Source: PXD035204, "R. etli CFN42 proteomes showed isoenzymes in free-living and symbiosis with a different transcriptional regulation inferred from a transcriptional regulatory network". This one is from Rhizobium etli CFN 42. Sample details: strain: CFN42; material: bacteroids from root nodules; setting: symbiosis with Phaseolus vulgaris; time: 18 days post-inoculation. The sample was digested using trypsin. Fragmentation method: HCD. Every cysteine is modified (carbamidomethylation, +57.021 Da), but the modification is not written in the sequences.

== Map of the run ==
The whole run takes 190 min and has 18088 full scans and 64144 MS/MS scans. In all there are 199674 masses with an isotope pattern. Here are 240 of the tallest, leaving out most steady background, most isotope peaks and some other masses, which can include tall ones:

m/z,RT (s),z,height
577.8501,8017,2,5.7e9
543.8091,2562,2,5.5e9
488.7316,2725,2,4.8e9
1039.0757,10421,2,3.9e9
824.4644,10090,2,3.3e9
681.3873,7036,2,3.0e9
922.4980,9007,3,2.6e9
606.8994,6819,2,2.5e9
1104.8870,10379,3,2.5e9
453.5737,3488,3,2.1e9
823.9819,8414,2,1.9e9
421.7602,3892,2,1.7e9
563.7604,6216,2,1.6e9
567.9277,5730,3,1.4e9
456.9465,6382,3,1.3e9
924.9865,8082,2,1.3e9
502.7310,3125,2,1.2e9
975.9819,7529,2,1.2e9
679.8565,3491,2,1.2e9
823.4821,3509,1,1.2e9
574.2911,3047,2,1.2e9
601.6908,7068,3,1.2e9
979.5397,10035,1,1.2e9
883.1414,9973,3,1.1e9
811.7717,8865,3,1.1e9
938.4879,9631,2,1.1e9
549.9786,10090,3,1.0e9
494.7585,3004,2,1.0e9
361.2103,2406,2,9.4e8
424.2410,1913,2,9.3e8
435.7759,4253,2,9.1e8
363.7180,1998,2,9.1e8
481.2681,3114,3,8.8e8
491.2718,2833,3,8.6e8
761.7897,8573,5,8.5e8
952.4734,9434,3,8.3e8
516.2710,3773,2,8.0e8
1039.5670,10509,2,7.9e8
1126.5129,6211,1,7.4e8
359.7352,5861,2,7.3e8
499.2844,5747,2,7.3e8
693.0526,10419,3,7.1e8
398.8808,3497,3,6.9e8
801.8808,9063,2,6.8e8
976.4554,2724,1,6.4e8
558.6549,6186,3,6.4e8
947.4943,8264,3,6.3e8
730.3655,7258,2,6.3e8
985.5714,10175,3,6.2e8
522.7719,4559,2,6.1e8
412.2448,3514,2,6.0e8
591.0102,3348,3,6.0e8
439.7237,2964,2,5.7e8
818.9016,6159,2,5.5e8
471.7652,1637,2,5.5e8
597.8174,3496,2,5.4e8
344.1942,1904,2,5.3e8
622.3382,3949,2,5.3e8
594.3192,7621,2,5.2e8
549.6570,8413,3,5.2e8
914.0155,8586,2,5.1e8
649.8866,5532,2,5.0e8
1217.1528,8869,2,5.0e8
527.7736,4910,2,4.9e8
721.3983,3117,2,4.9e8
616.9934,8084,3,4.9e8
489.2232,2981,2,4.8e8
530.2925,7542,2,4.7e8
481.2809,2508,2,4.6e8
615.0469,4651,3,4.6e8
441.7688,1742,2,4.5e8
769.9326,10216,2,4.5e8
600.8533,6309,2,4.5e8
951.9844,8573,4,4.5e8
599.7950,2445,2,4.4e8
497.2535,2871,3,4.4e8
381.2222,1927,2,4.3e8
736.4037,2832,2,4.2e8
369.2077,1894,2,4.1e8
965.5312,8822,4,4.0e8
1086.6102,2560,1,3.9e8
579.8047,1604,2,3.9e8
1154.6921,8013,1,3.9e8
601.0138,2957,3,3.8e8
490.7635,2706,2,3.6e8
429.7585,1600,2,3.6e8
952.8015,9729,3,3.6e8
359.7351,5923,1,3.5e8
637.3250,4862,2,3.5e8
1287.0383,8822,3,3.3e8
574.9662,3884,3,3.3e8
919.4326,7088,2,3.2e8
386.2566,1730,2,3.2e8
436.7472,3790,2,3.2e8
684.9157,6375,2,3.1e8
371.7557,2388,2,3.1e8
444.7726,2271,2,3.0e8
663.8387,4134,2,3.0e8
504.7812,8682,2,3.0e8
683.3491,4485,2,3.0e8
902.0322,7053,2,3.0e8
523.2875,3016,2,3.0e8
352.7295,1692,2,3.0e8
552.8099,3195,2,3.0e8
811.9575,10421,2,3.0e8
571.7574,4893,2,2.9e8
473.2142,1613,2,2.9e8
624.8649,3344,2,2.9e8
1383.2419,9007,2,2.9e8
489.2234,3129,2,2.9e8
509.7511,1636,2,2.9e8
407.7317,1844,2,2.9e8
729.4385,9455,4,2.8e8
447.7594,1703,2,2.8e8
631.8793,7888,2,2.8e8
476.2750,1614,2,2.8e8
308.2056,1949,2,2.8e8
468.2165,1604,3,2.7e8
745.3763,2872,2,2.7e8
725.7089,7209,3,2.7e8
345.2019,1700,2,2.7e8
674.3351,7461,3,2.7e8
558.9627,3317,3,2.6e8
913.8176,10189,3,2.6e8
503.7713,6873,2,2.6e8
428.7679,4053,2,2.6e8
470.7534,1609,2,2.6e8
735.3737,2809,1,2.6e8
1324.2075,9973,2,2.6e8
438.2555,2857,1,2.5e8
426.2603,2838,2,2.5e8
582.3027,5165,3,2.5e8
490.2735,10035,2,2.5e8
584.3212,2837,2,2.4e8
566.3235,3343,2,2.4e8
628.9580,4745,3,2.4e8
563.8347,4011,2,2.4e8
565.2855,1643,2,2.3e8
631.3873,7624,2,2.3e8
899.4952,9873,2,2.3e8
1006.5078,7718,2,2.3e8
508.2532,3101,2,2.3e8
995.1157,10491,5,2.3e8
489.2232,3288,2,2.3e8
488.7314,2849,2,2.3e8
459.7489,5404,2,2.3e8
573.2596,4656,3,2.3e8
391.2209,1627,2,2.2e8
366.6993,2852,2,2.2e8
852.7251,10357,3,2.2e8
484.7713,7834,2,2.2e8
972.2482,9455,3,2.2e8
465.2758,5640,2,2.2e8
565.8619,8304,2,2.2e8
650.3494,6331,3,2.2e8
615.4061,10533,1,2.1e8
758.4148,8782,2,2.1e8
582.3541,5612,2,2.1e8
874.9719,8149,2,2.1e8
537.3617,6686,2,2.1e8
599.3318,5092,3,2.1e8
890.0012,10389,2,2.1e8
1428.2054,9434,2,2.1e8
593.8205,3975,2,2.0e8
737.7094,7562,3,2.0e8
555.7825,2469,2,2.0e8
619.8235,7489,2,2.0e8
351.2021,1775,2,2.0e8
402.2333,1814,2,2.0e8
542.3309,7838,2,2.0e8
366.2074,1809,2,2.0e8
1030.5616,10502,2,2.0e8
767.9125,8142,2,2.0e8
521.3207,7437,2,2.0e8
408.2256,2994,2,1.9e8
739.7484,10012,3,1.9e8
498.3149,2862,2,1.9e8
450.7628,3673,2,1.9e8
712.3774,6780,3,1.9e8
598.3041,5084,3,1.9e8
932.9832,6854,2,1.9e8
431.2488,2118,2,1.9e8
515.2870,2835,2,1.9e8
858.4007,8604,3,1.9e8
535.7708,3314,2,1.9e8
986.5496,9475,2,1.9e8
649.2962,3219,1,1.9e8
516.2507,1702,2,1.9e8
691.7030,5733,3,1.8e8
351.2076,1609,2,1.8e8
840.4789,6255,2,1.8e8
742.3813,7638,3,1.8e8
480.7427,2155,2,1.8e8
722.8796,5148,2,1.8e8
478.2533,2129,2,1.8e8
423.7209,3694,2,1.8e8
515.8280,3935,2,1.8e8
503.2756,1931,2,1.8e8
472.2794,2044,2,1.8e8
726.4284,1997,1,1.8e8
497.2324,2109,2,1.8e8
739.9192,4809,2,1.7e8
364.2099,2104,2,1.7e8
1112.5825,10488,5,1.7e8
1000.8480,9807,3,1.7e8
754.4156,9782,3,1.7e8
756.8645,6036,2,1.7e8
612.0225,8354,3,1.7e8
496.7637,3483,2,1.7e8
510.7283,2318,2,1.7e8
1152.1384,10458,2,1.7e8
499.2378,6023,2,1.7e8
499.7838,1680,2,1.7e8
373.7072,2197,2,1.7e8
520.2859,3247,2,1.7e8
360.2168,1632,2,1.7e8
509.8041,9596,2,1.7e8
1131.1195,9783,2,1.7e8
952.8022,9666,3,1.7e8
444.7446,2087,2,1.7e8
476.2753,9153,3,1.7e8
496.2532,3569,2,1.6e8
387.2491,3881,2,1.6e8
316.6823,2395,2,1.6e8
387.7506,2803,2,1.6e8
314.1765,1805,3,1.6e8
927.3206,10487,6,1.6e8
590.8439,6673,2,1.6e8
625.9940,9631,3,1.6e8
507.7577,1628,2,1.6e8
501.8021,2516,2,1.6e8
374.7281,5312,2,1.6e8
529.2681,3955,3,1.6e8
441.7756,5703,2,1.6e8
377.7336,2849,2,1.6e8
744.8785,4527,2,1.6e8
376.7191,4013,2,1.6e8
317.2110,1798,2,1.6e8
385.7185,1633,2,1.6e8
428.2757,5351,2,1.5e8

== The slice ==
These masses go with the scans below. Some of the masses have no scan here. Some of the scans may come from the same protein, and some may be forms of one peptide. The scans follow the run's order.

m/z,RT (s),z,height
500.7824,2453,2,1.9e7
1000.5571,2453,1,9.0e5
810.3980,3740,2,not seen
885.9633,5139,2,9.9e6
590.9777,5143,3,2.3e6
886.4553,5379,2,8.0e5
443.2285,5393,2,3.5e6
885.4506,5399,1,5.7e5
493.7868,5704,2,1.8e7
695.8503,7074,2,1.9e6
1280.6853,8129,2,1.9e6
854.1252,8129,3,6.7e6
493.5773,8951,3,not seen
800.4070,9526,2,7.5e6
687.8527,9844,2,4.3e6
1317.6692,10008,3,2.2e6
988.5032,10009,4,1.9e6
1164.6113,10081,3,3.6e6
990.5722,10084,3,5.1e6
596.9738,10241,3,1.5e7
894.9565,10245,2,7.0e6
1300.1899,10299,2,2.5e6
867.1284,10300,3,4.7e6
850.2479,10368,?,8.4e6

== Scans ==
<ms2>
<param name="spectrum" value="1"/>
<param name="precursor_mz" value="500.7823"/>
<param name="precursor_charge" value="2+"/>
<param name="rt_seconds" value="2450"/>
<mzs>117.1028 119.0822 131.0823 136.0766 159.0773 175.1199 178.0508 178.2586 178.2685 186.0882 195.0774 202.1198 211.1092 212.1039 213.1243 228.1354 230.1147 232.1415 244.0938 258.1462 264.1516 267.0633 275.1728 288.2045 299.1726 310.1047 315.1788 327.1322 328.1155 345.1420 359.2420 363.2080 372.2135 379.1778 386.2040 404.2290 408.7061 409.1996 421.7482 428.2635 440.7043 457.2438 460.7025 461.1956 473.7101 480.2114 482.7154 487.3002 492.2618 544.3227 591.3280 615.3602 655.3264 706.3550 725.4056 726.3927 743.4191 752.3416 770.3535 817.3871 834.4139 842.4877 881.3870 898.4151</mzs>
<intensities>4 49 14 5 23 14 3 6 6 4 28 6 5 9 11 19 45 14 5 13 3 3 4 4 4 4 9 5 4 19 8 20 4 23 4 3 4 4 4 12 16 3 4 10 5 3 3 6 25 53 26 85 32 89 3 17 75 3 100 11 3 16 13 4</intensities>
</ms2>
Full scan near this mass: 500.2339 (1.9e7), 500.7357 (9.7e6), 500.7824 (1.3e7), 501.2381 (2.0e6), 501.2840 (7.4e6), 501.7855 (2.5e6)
Peaks accounted for: 175.1199 [y1] | 288.2045 [y2] | 359.2420 [y3] | 487.3002 [y4] | 544.3227 [y5] | 615.3602 [y6] | 743.4191 [y7] | 372.2135 [y7++] | 842.4877 [y8] | 421.7482 [y8++] | 159.0773 [b2] | 258.1462 [b3] | 386.2040 [b4] | 457.2438 [b5] | 264.1516 [y5-NH3++] | 726.3927 [y7-NH3] | 131.0823 [a2] | 299.1726 [internal AVQ]
Best hit: SAVQAGQALR
Estimated probability: 99%
Alternatives: n/a
Looks chimeric with: TQDYIM(ox)GR/2 at m/z 500.23, with 230.1147 [b2] | 232.1415 [y2] | 345.1420 [b3] | 379.1778 [y3] | 492.2618 [y4] | 655.3264 [y5] | 770.3535 [y6] | 898.4151 [y7]

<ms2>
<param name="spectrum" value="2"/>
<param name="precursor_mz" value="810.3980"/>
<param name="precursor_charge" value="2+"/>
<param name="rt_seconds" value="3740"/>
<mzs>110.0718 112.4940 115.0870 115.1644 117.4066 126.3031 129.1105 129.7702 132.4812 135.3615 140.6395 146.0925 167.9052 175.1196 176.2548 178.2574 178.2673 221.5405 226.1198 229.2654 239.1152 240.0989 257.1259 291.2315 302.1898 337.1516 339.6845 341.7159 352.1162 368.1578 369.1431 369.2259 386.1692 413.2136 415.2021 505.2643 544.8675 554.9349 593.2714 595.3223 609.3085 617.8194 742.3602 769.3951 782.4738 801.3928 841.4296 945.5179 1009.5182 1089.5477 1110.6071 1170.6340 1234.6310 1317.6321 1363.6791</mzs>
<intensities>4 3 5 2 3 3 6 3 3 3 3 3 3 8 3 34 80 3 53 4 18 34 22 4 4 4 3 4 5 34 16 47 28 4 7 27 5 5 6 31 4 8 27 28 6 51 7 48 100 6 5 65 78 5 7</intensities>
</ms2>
Peaks accounted for: 175.1196 [y1] | 369.2259 [y3] | 595.3223 [y5] | 742.3602 [y6] | 841.4296 [y7] | 1009.5182 [y9] | 505.2643 [y9++] | 1234.6310 [y11] | 617.8194 [y11++] | 1363.6791 [y12] | 257.1259 [b2] | 386.1692 [b3] | 945.5179 [y9-CH4SO] | 1170.6340 [y11-CH4SO] | 609.3085 [y11-NH3++] | 239.1152 [b2-H2O] | 240.0989 [b2-NH3] | 368.1578 [b3-H2O] | 369.1431 [b3-NH3] | 593.2714 [b5-H2O] | 801.3928 [prec-H2O++] | 226.1198 [internal PQ] | 415.2021 [internal PAVM(ox)]
Best hit: QQEPQPAVM(ox)PEPPR
Estimated probability: 99%
Alternatives: n/a

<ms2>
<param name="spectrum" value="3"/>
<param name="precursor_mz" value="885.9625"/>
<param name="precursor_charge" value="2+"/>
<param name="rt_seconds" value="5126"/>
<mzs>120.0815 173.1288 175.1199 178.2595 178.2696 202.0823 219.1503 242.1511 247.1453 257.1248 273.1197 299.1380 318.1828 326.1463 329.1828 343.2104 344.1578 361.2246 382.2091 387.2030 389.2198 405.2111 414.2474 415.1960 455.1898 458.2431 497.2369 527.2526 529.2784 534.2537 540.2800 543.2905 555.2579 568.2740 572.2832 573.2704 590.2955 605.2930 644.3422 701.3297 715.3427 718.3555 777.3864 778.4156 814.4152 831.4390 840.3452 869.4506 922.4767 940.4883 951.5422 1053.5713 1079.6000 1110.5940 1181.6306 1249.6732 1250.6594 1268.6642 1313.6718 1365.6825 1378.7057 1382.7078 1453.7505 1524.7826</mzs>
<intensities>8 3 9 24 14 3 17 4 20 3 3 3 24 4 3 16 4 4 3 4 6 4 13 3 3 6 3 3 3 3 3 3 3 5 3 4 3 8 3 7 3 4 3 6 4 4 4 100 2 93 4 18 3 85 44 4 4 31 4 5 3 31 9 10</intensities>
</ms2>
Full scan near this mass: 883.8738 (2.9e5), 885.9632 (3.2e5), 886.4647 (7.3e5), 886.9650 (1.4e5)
Peaks accounted for: 175.1199 [y1] | 343.2104 [y3] | 414.2474 [y4] | 543.2905 [y5] | 644.3422 [y6] | 869.4506 [y8] | 940.4883 [y9] | 1053.5713 [y10] | 1110.5940 [y11] | 1181.6306 [y12] | 1268.6642 [y13] | 1382.7078 [y14] | 1453.7505 [y15] | 1524.7826 [y16] | 247.1453 [b2] | 318.1828 [b3] | 389.2198 [b4] | 590.2955 [b6] | 718.3555 [b8] | 831.4390 [b9] | 922.4767 [y9-H2O] | 1250.6594 [y13-H2O] | 1365.6825 [y14-NH3] | 572.2832 [b6-H2O] | 573.2704 [b6-NH3] | 701.3297 [b8-NH3] | 814.4152 [b9-NH3] | 219.1503 [a2] | 361.2246 [a4] | 202.0823 [internal NS] | 242.1511 [internal VAA] | 257.1248 [internal AAN] | 273.1197 [internal ANS] | 329.1828 [internal SAGI] | 344.1578 [internal AANS] | 120.0815 [imm F]
Best hit: FVAANSAGIAPQTEAPAR
Estimated probability: 99%
Alternatives: n/a

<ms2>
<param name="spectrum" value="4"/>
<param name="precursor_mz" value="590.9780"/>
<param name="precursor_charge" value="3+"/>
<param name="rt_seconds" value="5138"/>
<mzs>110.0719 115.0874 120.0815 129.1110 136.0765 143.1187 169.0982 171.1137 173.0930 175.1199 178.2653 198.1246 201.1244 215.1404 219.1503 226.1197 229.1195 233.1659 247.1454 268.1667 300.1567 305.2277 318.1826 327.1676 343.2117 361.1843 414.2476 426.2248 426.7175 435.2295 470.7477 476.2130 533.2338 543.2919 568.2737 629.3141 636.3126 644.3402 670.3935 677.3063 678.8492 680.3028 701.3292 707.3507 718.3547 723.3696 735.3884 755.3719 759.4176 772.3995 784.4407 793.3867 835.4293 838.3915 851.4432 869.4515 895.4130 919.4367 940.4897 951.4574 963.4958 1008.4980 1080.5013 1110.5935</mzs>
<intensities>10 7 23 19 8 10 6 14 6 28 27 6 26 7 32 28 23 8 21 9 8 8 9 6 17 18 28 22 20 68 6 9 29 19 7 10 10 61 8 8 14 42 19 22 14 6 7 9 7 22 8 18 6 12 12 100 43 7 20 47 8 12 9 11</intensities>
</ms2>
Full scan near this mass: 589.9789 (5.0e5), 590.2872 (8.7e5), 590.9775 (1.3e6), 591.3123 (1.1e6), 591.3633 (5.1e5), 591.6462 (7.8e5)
The same neutral mass as scan 3, in a different charge state and at about the same time. The peaks in common include that scan's y1, y3, y4, y5, y6, y8, y9 and y11.
Peaks accounted for: 175.1199 [y1] | 343.2117 [y3] | 414.2476 [y4] | 543.2919 [y5] | 644.3402 [y6] | 772.3995 [y7] | 869.4515 [y8] | 435.2295 [y8++] | 940.4897 [y9] | 470.7477 [y9++] | 1110.5935 [y11] | 247.1454 [b2] | 318.1826 [b3] | 718.3547 [b8] | 755.3719 [y7-NH3] | 851.4432 [y8-H2O] | 426.2248 [y8-H2O++] | 426.7175 [y8-NH3++] | 701.3292 [b8-NH3] | 219.1503 [a2] | 143.1187 [internal VA-CO] | 169.0982 [internal AP] | 171.1137 [internal VA] | 198.1246 [internal PQ-CO] | 226.1197 [internal PQ] | 327.1676 [internal PQT] | 120.0815 [imm F]
Best hit: FVAANSAGIAPQTEAPAR
Estimated probability: 99%
Alternatives: n/a

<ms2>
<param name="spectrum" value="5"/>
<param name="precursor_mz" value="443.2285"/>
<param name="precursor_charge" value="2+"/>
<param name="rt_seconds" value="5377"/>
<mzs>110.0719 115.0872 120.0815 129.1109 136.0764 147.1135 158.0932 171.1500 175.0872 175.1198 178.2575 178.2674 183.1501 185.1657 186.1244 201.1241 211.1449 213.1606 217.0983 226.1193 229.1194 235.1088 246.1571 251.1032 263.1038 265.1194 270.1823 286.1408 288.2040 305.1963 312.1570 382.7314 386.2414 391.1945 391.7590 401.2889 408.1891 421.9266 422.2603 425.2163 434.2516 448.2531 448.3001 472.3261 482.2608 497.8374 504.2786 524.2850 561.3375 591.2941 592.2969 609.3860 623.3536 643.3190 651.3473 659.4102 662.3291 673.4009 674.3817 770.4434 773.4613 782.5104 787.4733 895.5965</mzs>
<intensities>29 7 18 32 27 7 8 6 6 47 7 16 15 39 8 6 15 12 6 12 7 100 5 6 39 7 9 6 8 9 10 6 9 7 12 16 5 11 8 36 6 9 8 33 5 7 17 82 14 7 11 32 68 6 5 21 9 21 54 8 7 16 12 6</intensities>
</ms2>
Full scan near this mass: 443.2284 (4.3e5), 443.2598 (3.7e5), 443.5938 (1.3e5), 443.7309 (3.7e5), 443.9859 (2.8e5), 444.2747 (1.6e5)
Peaks accounted for: 175.1198 [y1] | 425.2163 [y3] | 524.2850 [y4] | 623.3536 [y5] | 263.1038 [b2] | 158.0932 [y1-NH3] | 408.1891 [y3-NH3] | 235.1088 [a2] | 120.0815 [imm F] | 136.0764 [imm Y]
Best hit: DFVVSYR
Estimated probability: 90%
Alternatives: n/a

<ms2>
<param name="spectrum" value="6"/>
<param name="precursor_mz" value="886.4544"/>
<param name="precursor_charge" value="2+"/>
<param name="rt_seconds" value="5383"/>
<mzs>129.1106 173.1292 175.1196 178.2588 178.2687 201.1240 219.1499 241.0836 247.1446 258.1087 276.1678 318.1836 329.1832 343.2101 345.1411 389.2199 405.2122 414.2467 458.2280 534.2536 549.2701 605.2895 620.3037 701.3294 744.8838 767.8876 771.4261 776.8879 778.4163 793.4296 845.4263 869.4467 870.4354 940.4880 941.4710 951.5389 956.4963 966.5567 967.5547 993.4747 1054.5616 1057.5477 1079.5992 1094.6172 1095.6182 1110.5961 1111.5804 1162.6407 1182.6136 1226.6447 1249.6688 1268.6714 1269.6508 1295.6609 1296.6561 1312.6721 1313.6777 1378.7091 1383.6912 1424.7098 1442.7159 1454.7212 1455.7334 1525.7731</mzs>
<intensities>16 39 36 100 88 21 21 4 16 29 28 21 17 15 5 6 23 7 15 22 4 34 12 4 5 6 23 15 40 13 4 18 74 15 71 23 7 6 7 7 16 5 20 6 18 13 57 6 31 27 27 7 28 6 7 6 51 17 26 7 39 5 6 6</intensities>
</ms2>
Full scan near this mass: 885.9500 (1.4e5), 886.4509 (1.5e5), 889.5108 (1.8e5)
Peaks accounted for: 175.1196 [y1] | 343.2101 [y3] | 414.2467 [y4] | 870.4354 [y8] | 941.4710 [y9] | 1054.5616 [y10] | 1111.5804 [y11] | 1182.6136 [y12] | 1269.6508 [y13] | 1383.6912 [y14] | 1454.7212 [y15] | 1525.7731 [y16] | 247.1446 [b2] | 318.1836 [b3] | 389.2199 [b4] | 701.3294 [b8-NH3] | 219.1499 [a2] | 329.1832 [internal SAGI] | 1455.7334 [y15 iso1]
Best hit: FVAANSAGIAPETEAPAR
Estimated probability: 99%
Alternatives: n/a

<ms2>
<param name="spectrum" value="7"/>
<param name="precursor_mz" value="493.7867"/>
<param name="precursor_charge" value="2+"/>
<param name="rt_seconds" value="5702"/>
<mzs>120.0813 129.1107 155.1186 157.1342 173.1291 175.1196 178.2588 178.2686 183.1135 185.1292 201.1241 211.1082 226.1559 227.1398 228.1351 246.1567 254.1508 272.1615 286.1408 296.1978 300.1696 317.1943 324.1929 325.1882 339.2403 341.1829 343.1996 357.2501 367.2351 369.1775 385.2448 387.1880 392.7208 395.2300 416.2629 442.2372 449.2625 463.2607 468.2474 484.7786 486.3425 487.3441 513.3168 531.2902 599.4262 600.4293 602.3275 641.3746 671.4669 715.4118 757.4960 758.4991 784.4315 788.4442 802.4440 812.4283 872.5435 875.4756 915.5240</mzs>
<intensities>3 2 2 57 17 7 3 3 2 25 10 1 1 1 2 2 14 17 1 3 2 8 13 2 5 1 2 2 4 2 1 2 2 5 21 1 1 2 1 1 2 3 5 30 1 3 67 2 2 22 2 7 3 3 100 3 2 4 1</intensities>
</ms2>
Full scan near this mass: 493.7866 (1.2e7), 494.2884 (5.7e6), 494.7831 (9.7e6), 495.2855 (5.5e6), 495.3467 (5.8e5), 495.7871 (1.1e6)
Peaks accounted for: 175.1196 [y1] | 246.1567 [y2] | 317.1943 [y3] | 416.2629 [y4] | 531.2902 [y5] | 602.3275 [y6] | 715.4118 [y7] | 802.4440 [y8] | 915.5240 [y9] | 185.1292 [b2] | 272.1615 [b3] | 385.2448 [b4] | 300.1696 [y3-NH3] | 784.4315 [y8-H2O] | 392.7208 [y8-H2O++] | 449.2625 [y9-H2O++] | 254.1508 [b3-H2O] | 367.2351 [b4-H2O] | 157.1342 [a2] | 357.2501 [a4] | 484.7786 [prec-H2O++] | 286.1408 [internal ADV] | 387.1880 [internal SLAD]
Best hit: ALSLADVAAR
Estimated probability: 99%
Alternatives: n/a
Looks chimeric with: ISFQGLPAR/2 at m/z 494.78, with 201.1241 [b2] | 513.3168 [y5] | 641.3746 [y6] | 788.4442 [y7] | 875.4756 [y8]

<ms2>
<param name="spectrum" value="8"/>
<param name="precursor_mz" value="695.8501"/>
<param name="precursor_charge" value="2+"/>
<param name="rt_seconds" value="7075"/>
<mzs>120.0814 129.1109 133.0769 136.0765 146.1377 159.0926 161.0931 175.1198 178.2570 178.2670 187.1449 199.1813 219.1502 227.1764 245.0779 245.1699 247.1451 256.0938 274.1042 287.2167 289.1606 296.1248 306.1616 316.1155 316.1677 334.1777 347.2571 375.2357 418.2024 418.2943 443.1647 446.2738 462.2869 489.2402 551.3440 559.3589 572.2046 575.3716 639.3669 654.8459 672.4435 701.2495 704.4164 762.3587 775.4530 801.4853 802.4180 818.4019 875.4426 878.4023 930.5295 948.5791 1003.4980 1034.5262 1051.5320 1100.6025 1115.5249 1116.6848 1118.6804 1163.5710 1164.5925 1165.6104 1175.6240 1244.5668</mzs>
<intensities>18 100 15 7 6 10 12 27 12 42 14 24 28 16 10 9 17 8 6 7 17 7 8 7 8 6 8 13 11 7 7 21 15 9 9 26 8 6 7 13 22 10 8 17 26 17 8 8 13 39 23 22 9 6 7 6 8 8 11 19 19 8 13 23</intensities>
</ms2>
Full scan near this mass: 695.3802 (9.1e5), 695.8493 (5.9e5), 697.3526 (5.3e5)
Peaks accounted for: 175.1198 [y1] | 375.2357 [y3] | 446.2738 [y4] | 559.3589 [y5] | 672.4435 [y6] | 801.4853 [y7] | 930.5295 [y8] | 1164.5925 [y10] | 1100.6025 [y10-CH4SO] | 296.1248 [b3-H2O] | 443.1647 [b4-H2O] | 572.2046 [b5-H2O] | 701.2495 [b6-H2O]
Best hit: EPSM(ox)EEILASIR
Estimated probability: 99%
Alternatives: n/a

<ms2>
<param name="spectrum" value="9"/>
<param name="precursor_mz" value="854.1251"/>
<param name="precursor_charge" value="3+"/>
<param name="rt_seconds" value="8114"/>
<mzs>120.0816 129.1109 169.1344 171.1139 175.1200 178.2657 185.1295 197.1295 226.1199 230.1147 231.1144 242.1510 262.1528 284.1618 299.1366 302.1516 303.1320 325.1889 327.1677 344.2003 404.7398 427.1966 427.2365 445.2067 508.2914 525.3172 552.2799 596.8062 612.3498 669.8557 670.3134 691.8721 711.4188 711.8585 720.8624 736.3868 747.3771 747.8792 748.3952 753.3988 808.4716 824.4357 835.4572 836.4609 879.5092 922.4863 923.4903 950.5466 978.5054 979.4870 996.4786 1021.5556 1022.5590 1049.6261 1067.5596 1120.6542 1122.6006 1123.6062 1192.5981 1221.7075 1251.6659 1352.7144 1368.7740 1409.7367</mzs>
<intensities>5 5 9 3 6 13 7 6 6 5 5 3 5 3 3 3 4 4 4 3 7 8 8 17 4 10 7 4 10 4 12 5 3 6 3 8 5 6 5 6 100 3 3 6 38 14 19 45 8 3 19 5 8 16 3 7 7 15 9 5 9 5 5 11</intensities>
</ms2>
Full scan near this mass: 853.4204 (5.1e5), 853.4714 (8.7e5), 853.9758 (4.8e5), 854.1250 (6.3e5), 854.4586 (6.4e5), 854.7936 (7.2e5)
Peaks accounted for: 175.1200 [y1] | 525.3172 [y5] | 612.3498 [y6] | 711.4188 [y7] | 808.4716 [y8] | 404.7398 [y8++] | 879.5092 [y9] | 950.5466 [y10] | 1120.6542 [y12] | 1221.7075 [y13] | 1368.7740 [y14] | 230.1147 [b3] | 445.2067 [b5] | 670.3134 [b7] | 996.4786 [b10] | 1192.5981 [b12] | 508.2914 [y5-NH3] | 299.1366 [b4-H2O] | 427.1966 [b5-H2O] | 169.1344 [internal PV-CO] | 171.1139 [internal AV] | 197.1295 [internal PV] | 226.1199 [internal QP] | 242.1510 [internal AVA] | 284.1618 [internal PVS] | 303.1320 [internal SSQ] | 325.1889 [internal QPV] | 327.1677 [internal QPT] | 344.2003 [internal PVF] | 552.2799 [internal PQPTQ] | 120.0816 [imm F]
Best hit: AASSQPQPTQPVFTAVAAPVSPGPVR
Estimated probability: 99%
Alternatives: n/a

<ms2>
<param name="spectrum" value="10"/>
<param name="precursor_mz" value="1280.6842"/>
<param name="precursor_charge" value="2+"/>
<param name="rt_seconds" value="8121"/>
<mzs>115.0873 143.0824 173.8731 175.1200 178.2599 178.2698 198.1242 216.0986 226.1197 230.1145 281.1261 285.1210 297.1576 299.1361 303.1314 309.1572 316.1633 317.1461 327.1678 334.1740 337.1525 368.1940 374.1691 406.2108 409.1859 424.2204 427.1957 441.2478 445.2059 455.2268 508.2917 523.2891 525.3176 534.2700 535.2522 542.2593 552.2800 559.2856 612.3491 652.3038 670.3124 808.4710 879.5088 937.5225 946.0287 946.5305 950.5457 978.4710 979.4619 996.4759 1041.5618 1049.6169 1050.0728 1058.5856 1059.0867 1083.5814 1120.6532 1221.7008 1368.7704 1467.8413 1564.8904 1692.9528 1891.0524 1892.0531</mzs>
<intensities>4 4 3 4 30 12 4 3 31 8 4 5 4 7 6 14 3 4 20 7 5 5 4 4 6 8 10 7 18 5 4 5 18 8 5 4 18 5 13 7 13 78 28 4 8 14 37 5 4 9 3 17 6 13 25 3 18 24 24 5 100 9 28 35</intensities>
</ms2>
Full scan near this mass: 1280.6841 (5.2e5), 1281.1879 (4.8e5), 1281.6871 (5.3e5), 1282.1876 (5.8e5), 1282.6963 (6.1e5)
The same neutral mass as scan 9, at another charge and at about the same time. The peaks in common include that scan's y5, y6, y8, y9, y10, y12, y13 and y14.
Peaks accounted for: 175.1200 [y1] | 525.3176 [y5] | 612.3491 [y6] | 808.4710 [y8] | 879.5088 [y9] | 950.5457 [y10] | 1049.6169 [y11] | 1120.6532 [y12] | 1221.7008 [y13] | 1368.7704 [y14] | 1467.8413 [y15] | 1564.8904 [y16] | 1692.9528 [y17] | 1891.0524 [y19] | 946.0287 [y19++] | 1058.5856 [y21++] | 143.0824 [b2] | 230.1145 [b3] | 317.1461 [b4] | 445.2059 [b5] | 542.2593 [b6] | 670.3124 [b7] | 996.4759 [b10] | 508.2917 [y5-NH3] | 937.5225 [y19-NH3++] | 1050.0728 [y21-NH3++] | 299.1361 [b4-H2O] | 427.1957 [b5-H2O] | 652.3038 [b7-H2O] | 978.4710 [b10-H2O] | 115.0873 [a2] | 198.1242 [internal QP-CO] | 216.0986 [internal SQ] | 226.1197 [internal QP] | 285.1210 [internal SSQ-H2O] | 303.1314 [internal SSQ] | 309.1572 [internal QPT-H2O] | 327.1678 [internal QPT] | 374.1691 [internal ASSQ] | 424.2204 [internal PQPT] | 455.2268 [internal QPTQ] | 523.2891 [internal PTQPV] | 552.2800 [internal PQPTQ] | 946.5305 [y19++ iso1] | 1059.0867 [y21++ iso1] | 1892.0531 [y19 iso1]
Best hit: AASSQPQPTQPVFTAVAAPVSPGPVR
Estimated probability: 99%
Alternatives: n/a

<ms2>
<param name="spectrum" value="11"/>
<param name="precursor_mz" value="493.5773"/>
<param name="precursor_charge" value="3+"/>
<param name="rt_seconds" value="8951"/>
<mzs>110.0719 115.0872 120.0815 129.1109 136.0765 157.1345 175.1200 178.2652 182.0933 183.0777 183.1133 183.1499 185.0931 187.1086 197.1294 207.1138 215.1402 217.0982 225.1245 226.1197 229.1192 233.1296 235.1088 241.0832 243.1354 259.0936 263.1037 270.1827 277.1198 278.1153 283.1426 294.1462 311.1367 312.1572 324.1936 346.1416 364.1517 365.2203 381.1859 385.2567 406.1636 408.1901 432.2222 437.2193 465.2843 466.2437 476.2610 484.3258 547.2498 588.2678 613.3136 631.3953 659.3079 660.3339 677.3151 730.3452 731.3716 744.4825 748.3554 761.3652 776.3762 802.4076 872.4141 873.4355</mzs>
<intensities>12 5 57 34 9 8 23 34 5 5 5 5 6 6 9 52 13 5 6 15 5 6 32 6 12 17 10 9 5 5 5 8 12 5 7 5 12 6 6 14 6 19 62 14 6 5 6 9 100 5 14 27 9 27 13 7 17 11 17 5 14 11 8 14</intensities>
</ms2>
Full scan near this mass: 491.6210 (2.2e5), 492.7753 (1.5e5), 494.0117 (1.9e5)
Peaks accounted for: 175.1200 [y1] | 432.2222 [y4] | 547.2498 [y5] | 660.3339 [y6] | 731.3716 [y7] | 802.4076 [y8] | 235.1088 [b2] | 364.1517 [b3] | 677.3151 [b6] | 748.3554 [b7] | 217.0982 [b2-H2O] | 346.1416 [b3-H2O] | 588.2678 [b5-H2O] | 659.3079 [b6-H2O] | 730.3452 [b7-H2O] | 207.1138 [a2] | 215.1402 [internal EL-CO] | 225.1245 [internal EL-H2O] | 229.1192 [internal ID] | 241.0832 [internal EE-H2O] | 243.1354 [internal EL] | 259.0936 [internal EE] | 277.1198 [internal FE] | 406.1636 [internal FEE] | 120.0815 [imm F]
Best hit: SFEELAAAIDGAER
Estimated probability: 99%
Alternatives: n/a

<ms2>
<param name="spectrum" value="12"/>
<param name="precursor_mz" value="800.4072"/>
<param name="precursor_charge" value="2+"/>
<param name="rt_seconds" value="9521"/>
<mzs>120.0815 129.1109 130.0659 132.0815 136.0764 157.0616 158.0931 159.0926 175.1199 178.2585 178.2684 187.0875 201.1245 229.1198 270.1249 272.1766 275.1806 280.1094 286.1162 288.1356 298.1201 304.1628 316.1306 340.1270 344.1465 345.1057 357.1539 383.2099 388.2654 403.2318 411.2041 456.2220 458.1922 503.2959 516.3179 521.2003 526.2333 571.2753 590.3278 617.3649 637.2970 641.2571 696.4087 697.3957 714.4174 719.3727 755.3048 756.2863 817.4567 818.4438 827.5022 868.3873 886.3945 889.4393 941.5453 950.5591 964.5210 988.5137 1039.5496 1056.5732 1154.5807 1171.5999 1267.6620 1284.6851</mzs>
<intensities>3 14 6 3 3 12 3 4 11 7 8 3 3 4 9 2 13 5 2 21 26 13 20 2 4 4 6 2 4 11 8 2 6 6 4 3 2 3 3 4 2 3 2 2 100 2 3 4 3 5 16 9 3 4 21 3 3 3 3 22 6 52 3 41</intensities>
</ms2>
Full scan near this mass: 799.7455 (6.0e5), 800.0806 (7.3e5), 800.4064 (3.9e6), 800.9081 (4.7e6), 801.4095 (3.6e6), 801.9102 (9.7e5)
Peaks accounted for: 175.1199 [y1] | 304.1628 [y2] | 403.2318 [y3] | 516.3179 [y4] | 617.3649 [y5] | 714.4174 [y6] | 827.5022 [y7] | 941.5453 [y8] | 1056.5732 [y9] | 1171.5999 [y10] | 1284.6851 [y11] | 316.1306 [b2] | 886.3945 [b7] | 158.0931 [y1-NH3] | 696.4087 [y6-H2O] | 697.3957 [y6-NH3] | 1039.5496 [y9-NH3] | 1154.5807 [y10-NH3] | 1267.6620 [y11-NH3] | 298.1201 [b2-H2O] | 411.2041 [b3-H2O] | 526.2333 [b4-H2O] | 641.2571 [b5-H2O] | 755.3048 [b6-H2O] | 756.2863 [b6-NH3] | 868.3873 [b7-H2O] | 288.1356 [a2] | 201.1245 [internal LD-CO] | 229.1198 [internal LD] | 344.1465 [internal LDD] | 345.1057 [internal DDN] | 458.1922 [internal LDDN] | 159.0926 [imm W]
Best hit: EWLDDNLPTLVER
Estimated probability: 99%
Alternatives: n/a

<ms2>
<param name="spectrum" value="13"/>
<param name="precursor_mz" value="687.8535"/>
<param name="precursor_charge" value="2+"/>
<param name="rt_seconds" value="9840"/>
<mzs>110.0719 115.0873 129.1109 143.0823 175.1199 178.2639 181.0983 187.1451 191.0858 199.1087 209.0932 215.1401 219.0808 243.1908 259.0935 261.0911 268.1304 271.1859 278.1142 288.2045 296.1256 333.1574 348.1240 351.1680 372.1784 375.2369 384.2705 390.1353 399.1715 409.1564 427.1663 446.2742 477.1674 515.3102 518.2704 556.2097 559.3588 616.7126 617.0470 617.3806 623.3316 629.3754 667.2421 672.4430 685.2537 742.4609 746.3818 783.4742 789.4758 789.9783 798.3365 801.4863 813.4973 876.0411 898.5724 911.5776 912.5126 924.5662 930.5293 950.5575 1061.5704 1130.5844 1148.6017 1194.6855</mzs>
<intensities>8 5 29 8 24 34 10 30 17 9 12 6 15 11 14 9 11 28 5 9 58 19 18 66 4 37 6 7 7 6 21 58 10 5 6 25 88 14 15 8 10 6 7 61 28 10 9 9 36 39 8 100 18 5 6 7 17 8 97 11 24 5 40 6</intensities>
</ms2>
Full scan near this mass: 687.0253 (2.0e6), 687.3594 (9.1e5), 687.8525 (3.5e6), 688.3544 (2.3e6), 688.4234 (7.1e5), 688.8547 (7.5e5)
Against scan 8, this peptide measures about 15.99 Da lighter. Shared peaks include that scan's y1, y3, y4, y5, y6, y7 and y8. Moved by the same mass: that scan's y10 to 1148.6017.
Peaks accounted for: 175.1199 [y1] | 288.2045 [y2] | 375.2369 [y3] | 446.2742 [y4] | 559.3588 [y5] | 672.4430 [y6] | 801.4863 [y7] | 930.5293 [y8] | 1061.5704 [y9] | 1148.6017 [y10] | 623.3316 [y11++] | 783.4742 [y7-H2O] | 912.5126 [y8-H2O] | 1130.5844 [y10-H2O] | 209.0932 [b2-H2O] | 296.1256 [b3-H2O] | 427.1663 [b4-H2O] | 556.2097 [b5-H2O] | 685.2537 [b6-H2O] | 798.3365 [b7-H2O] | 199.1087 [a2] | 191.0858 [internal SM-CO] | 219.0808 [internal SM] | 259.0935 [internal EE] | 261.0911 [internal ME] | 348.1240 [internal SME] | 372.1784 [internal EEI] | 390.1353 [internal MEE] | 477.1674 [internal SMEE]
Best hit: EPSMEEILASIR
Estimated probability: 99%
Alternatives: n/a

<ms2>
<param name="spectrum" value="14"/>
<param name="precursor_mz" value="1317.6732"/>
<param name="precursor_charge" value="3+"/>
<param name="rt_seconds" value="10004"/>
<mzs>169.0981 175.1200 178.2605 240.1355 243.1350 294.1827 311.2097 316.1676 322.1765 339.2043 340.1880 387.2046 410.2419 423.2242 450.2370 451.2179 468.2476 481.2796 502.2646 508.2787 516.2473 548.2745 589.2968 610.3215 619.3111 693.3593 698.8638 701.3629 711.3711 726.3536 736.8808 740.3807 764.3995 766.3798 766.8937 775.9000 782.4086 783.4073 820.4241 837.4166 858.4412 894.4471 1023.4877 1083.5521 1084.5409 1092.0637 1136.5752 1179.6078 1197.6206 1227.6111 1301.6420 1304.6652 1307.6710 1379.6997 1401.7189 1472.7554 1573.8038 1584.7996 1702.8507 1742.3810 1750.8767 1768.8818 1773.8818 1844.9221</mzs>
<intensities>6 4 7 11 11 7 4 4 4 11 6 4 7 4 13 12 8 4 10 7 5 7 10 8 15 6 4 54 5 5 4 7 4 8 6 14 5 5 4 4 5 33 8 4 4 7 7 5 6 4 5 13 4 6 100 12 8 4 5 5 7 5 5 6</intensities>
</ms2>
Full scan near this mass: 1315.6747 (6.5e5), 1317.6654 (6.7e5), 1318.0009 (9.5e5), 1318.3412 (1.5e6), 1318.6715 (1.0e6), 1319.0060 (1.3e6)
Peaks accounted for: 175.1200 [y1] | 502.2646 [y4] | 589.2968 [y5] | 726.3536 [y6] | 894.4471 [y8] | 1023.4877 [y9] | 1136.5752 [y10] | 1304.6652 [y12] | 1401.7189 [y13] | 701.3629 [y13++] | 1472.7554 [y14] | 736.8808 [y14++] | 1573.8038 [y15] | 1702.8507 [y16] | 1773.8818 [y17] | 1844.9221 [y18] | 1092.0637 [y22++] | 1227.6111 [y25++] | 1584.7996 [y32++] | 1742.3810 [y35++] | 339.2043 [b3] | 468.2476 [b4] | 783.4073 [b7] | 1084.5409 [b10] | 1197.6206 [b11] | 1768.8818 [b17] | 387.2046 [y3-H2O] | 1083.5521 [y22-NH3++] | 322.1765 [b3-NH3] | 450.2370 [b4-H2O] | 451.2179 [b4-NH3] | 548.2745 [b5-NH3] | 619.3111 [b6-NH3] | 766.3798 [b7-NH3] | 837.4166 [b8-NH3] | 1179.6078 [b11-H2O] | 1307.6710 [b12-H2O] | 1379.6997 [b13-NH3] | 1750.8767 [b17-H2O] | 311.2097 [a3] | 169.0981 [internal PA] | 240.1355 [internal PAA] | 243.1350 [internal LE] | 316.1676 [internal PAF] | 340.1880 [internal PLE] | 410.2419 [internal PAAVA] | 481.2796 [internal PAAVAA] | 508.2787 [internal PLEPA] | 516.2473 [internal PAFAE]
Best hit: QPLEPAFAETLQATAAEPAAVAAETAPPALEPAHSPTER
Estimated probability: 99%
Alternatives: n/a

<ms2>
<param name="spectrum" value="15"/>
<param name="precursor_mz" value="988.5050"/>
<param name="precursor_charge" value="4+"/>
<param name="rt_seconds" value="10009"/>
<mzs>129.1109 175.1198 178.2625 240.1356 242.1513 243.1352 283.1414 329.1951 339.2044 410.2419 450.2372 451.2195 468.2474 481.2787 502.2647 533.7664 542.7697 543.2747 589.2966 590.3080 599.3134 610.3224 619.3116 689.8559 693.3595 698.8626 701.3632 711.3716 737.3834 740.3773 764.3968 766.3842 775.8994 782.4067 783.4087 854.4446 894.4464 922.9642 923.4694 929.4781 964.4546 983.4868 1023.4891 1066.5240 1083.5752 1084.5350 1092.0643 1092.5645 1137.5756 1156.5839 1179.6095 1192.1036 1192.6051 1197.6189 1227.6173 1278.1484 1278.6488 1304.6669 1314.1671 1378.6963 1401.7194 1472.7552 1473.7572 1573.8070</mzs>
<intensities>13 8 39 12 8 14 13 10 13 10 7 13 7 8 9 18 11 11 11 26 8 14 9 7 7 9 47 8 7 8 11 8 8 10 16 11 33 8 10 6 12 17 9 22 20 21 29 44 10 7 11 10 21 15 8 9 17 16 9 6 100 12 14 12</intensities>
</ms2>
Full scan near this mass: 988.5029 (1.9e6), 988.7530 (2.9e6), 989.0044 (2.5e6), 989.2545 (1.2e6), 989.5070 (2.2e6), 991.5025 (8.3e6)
The same neutral mass as scan 14, at another charge and at about the same time. The peaks in common include scan 14's y9, y12, y13, y13++, y14, y15, y22++ and y25++.
Peaks accounted for: 175.1198 [y1] | 502.2647 [y4] | 589.2966 [y5] | 894.4464 [y8] | 1023.4891 [y9] | 1304.6669 [y12] | 1401.7194 [y13] | 701.3632 [y13++] | 1472.7552 [y14] | 1573.8070 [y15] | 922.9642 [y18++] | 1092.0643 [y22++] | 1156.5839 [y23++] | 1192.1036 [y24++] | 1227.6173 [y25++] | 1278.1484 [y26++] | 339.2044 [b3] | 468.2474 [b4] | 783.4087 [b7] | 854.4446 [b8] | 983.4868 [b9] | 1084.5350 [b10] | 1197.6189 [b11] | 450.2372 [b4-H2O] | 451.2195 [b4-NH3] | 619.3116 [b6-NH3] | 766.3842 [b7-NH3] | 1066.5240 [b10-H2O] | 1179.6095 [b11-H2O] | 1378.6963 [b13-H2O] | 240.1356 [internal PAA] | 242.1513 [internal LQ] | 243.1352 [internal LE] | 410.2419 [internal PAAVA] | 481.2787 [internal PAAVAA] | 923.4694 [y18++ iso1] | 1092.5645 [y22++ iso1] | 1192.6051 [y24++ iso1] | 1278.6488 [y26++ iso1] | 1473.7572 [y14 iso1]
Best hit: QPLEPAFAETLQATAAEPAAVAAETAPPALEPAHSPTER
Estimated probability: 98%
Alternatives: n/a

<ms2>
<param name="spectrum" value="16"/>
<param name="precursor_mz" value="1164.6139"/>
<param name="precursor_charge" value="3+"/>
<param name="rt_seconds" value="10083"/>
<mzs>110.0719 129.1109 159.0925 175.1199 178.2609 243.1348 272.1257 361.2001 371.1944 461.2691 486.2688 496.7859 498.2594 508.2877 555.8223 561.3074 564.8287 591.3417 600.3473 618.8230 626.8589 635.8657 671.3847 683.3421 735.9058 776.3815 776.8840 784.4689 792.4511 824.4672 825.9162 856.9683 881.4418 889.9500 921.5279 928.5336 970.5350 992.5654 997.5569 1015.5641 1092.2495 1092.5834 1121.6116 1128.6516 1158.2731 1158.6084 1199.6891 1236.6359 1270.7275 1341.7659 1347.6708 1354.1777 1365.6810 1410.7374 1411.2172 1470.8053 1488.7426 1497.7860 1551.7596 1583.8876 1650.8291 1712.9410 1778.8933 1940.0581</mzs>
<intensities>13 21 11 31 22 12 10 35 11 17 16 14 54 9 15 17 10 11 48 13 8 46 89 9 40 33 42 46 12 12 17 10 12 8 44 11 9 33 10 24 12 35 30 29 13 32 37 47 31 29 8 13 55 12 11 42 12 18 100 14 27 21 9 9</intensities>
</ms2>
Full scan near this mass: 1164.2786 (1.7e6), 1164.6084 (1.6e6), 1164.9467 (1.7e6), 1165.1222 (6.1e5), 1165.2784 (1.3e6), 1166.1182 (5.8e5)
Peaks accounted for: no assignments
Best hit: no confident match

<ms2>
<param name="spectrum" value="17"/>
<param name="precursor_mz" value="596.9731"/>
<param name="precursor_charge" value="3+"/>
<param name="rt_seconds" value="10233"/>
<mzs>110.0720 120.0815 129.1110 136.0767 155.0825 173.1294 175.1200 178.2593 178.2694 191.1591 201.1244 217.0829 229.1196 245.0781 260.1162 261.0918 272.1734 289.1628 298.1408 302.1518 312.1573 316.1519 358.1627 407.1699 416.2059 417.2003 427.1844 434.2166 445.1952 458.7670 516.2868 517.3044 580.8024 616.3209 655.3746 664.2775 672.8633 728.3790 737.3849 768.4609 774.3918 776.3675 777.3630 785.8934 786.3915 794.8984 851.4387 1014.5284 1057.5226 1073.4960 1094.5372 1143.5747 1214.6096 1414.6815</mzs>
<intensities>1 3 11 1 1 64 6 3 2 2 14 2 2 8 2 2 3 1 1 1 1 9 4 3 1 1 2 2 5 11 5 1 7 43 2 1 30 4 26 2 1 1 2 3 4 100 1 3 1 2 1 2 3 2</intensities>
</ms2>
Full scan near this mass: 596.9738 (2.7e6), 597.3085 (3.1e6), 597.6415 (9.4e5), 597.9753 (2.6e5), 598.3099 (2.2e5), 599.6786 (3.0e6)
Peaks accounted for: 175.1200 [y1] | 458.7670 [y7++] | 580.8024 [y9++] | 616.3209 [y10++] | 672.8633 [y11++] | 737.3849 [y12++] | 794.8984 [y13++] | 851.4387 [y14++] | 201.1244 [b2] | 316.1519 [b3] | 445.1952 [b4] | 655.3746 [y5-NH3] | 768.4609 [y6-NH3] | 1014.5284 [y8-NH3] | 1143.5747 [y9-NH3] | 1214.6096 [y10-NH3] | 728.3790 [y12-H2O++] | 785.8934 [y13-H2O++] | 786.3915 [y13-NH3++] | 298.1408 [b3-H2O] | 427.1844 [b4-H2O] | 173.1294 [a2] | 417.2003 [a4] | 217.0829 [internal DE-CO] | 229.1196 [internal LD] | 245.0781 [internal DE] | 358.1627 [internal LDE]
Best hit: SLDEIAEDMLRPMLR
Estimated probability: 99%
Alternatives: n/a

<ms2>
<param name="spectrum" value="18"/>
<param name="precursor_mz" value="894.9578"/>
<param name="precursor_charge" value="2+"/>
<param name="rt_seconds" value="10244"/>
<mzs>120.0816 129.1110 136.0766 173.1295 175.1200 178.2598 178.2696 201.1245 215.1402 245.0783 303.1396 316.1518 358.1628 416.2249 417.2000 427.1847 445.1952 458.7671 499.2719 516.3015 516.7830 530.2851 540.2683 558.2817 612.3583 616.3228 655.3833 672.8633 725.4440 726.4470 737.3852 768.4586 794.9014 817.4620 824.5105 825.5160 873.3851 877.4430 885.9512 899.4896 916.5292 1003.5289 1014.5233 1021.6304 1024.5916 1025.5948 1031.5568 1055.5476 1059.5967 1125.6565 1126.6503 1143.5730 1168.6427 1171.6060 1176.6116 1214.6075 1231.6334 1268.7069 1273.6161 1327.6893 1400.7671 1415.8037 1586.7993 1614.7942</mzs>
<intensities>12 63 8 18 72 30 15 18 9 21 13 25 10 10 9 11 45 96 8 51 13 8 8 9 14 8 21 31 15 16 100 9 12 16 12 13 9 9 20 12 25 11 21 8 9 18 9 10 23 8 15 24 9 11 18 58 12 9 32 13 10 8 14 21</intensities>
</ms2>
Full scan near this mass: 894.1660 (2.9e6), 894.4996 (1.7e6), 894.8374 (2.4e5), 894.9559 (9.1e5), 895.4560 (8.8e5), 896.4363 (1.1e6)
The same neutral mass as scan 17, at another charge and at about the same time. Shared peaks include scan 17's b3, b4, y1, y7++, y10++, y11++, y12++ and y13++.
Peaks accounted for: 175.1200 [y1] | 516.3015 [y4] | 916.5292 [y7] | 458.7671 [y7++] | 1031.5568 [y8] | 1231.6334 [y10] | 616.3228 [y10++] | 672.8633 [y11++] | 737.3852 [y12++] | 794.9014 [y13++] | 201.1245 [b2] | 316.1518 [b3] | 445.1952 [b4] | 558.2817 [b5] | 873.3851 [b8] | 1273.6161 [b11] | 1614.7942 [b14] | 499.2719 [y4-NH3] | 768.4586 [y6-NH3] | 1014.5233 [y8-NH3] | 1143.5730 [y9-NH3] | 1214.6075 [y10-NH3] | 1327.6893 [y11-NH3] | 427.1847 [b4-H2O] | 540.2683 [b5-H2O] | 173.1295 [a2] | 417.2000 [a4] | 530.2851 [a5] | 1586.7993 [a14] | 885.9512 [prec-H2O++] | 245.0783 [internal DE] | 358.1628 [internal LDE]
Best hit: SLDEIAEDMLRPMLR
Estimated probability: 99%
Alternatives: n/a

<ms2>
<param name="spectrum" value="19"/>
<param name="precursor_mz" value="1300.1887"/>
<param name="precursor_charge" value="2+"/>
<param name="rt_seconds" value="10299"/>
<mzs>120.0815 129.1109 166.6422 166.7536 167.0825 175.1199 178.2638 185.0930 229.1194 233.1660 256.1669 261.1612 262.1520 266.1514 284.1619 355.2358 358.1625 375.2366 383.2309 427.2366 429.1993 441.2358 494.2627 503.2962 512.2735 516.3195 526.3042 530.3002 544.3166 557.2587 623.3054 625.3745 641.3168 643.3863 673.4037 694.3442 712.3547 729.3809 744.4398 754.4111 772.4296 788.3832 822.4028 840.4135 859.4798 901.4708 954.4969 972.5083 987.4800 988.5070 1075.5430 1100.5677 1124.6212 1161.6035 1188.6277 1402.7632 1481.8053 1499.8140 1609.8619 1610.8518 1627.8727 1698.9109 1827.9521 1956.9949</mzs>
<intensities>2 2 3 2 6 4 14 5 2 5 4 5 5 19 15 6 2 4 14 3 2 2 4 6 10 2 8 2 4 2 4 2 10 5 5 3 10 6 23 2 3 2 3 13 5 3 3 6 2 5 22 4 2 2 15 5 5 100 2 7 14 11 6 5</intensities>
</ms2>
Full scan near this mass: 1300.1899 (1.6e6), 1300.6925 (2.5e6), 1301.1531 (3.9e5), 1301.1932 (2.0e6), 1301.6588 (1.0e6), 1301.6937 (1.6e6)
Peaks accounted for: 175.1199 [y1] | 262.1520 [y2] | 375.2366 [y3] | 503.2962 [y4] | 673.4037 [y6] | 744.4398 [y7] | 988.5070 [y9] | 1075.5430 [y10] | 1188.6277 [y11] | 1402.7632 [y13] | 1499.8140 [y14] | 1627.8727 [y15] | 1698.9109 [y16] | 1827.9521 [y17] | 1956.9949 [y18] | 261.1612 [b2] | 544.3166 [b5] | 643.3863 [b6] | 772.4296 [b7] | 901.4708 [b8] | 972.5083 [b9] | 1100.5677 [b10] | 1481.8053 [y14-H2O] | 1609.8619 [y15-H2O] | 1610.8518 [y15-NH3] | 1161.6035 [y22-NH3++] | 427.2366 [b4-H2O] | 526.3042 [b5-H2O] | 625.3745 [b6-H2O] | 754.4111 [b7-H2O] | 954.4969 [b9-H2O] | 233.1660 [a2] | 516.3195 [a5] | 167.0825 [internal PS-H2O] | 185.0930 [internal PS] | 229.1194 [internal VE] | 266.1514 [internal PSV-H2O] | 284.1619 [internal PSV] | 355.2358 [internal LQI] | 358.1625 [internal VEE] | 383.2309 [internal PSVV] | 429.1993 [internal VEEA] | 512.2735 [internal PSVVE] | 641.3168 [internal PSVVEE] | 120.0815 [imm F]
Best hit: FLPSVVEEAQPTLLSEDAGLQISR
Estimated probability: 99%
Alternatives: n/a

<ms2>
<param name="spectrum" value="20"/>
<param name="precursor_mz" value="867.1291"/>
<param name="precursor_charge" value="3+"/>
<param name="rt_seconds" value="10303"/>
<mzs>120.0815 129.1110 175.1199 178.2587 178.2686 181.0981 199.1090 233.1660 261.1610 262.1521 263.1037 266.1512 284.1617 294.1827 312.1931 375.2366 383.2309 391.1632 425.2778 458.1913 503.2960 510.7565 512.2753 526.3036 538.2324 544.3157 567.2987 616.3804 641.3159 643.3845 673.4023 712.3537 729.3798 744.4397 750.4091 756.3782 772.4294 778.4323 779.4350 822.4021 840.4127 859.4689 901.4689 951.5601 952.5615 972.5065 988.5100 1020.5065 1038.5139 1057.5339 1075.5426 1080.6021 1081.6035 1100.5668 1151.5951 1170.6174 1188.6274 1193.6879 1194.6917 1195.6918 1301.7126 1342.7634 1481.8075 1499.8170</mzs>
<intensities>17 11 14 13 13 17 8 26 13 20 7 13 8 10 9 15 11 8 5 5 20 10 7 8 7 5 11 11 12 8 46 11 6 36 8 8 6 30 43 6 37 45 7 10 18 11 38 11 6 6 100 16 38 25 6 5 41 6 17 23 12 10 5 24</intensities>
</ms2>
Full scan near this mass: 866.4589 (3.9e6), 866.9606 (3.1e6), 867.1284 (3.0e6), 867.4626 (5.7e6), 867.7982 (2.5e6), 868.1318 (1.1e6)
Same neutral mass as scan 19, in a different charge state and at about the same time. The peaks in common include that scan's y3, y4, y6, y7, y9, y10, y11 and y14.
Peaks accounted for: 175.1199 [y1] | 262.1521 [y2] | 375.2366 [y3] | 503.2960 [y4] | 616.3804 [y5] | 673.4023 [y6] | 744.4397 [y7] | 859.4689 [y8] | 988.5100 [y9] | 1075.5426 [y10] | 1188.6274 [y11] | 1301.7126 [y12] | 1499.8170 [y14] | 750.4091 [y14++] | 261.1610 [b2] | 544.3157 [b5] | 643.3845 [b6] | 772.4294 [b7] | 901.4689 [b8] | 972.5065 [b9] | 1100.5668 [b10] | 1057.5339 [y10-H2O] | 1170.6174 [y11-H2O] | 1481.8075 [y14-H2O] | 526.3036 [b5-H2O] | 233.1660 [a2] | 181.0981 [internal PT-H2O] | 199.1090 [internal PT] | 266.1512 [internal PSV-H2O] | 284.1617 [internal PSV] | 294.1827 [internal PTL-H2O] | 312.1931 [internal PTL] | 383.2309 [internal PSVV] | 425.2778 [internal PTLL] | 458.1913 [internal EEAQ] | 512.2753 [internal PSVVE] | 641.3159 [internal PSVVEE] | 120.0815 [imm F]
Best hit: FLPSVVEEAQPTLLSEDAGLQISR
Estimated probability: 99%
Alternatives: n/a

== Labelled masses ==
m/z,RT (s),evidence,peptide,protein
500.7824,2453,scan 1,SAVQAGQALR,Hypothetical conserved protein (Q2K983)
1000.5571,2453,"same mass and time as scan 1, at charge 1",SAVQAGQALR,Hypothetical conserved protein (Q2K983)
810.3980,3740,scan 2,QQEPQPAVM(ox)PEPPR,Hypothetical conserved protein (Q2K983)
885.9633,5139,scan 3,FVAANSAGIAPQTEAPAR,Hypothetical conserved protein (Q2K983)
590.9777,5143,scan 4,FVAANSAGIAPQTEAPAR,Hypothetical conserved protein (Q2K983)
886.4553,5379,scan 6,FVAANSAGIAPETEAPAR,Hypothetical conserved protein (Q2K983) (or a close relative)
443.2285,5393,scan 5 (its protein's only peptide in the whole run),DFVVSYR,Uncharacterized protein (Q2KE59) (rests on one peptide)
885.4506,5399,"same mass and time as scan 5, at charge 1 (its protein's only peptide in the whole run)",DFVVSYR,Uncharacterized protein (Q2KE59) (rests on one peptide)
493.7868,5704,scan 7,ALSLADVAAR,Hypothetical conserved protein (Q2K983)
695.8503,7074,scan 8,EPSM(ox)EEILASIR,Hypothetical conserved protein (Q2K983)
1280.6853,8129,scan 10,AASSQPQPTQPVFTAVAAPVSPGPVR,Hypothetical conserved protein (Q2K983)
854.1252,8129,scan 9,AASSQPQPTQPVFTAVAAPVSPGPVR,Hypothetical conserved protein (Q2K983)
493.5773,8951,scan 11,SFEELAAAIDGAER,Hypothetical conserved protein (Q2K983)
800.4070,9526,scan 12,EWLDDNLPTLVER,Hypothetical conserved protein (Q2K983)
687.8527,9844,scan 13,EPSMEEILASIR,Hypothetical conserved protein (Q2K983)
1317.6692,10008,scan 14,QPLEPAFAETLQATAAEPAAVAAETAPPALEPAHSPTER,Hypothetical conserved protein (Q2K983)
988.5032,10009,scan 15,QPLEPAFAETLQATAAEPAAVAAETAPPALEPAHSPTER,Hypothetical conserved protein (Q2K983)
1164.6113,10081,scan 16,not assigned,-
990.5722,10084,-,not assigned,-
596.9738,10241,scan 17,SLDEIAEDMLRPMLR,Hypothetical conserved protein (Q2K983)
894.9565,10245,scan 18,SLDEIAEDMLRPMLR,Hypothetical conserved protein (Q2K983)
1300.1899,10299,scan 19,FLPSVVEEAQPTLLSEDAGLQISR,Hypothetical conserved protein (Q2K983)
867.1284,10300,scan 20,FLPSVVEEAQPTLLSEDAGLQISR,Hypothetical conserved protein (Q2K983)
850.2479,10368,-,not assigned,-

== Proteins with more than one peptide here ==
- Scans 1, 2, 3, 4, 6, 7, 8, 9, 10, 11, 12, 13, 14, 15, 17, 18, 19 and 20: 12 peptides of Hypothetical conserved protein (RHE_CH01810, Q2K983). These scans cover residues 9-20, 77-104, 112-121, 129-245 and 247-274 of its 289 residues. 1 of the peptides could also come from a close relative.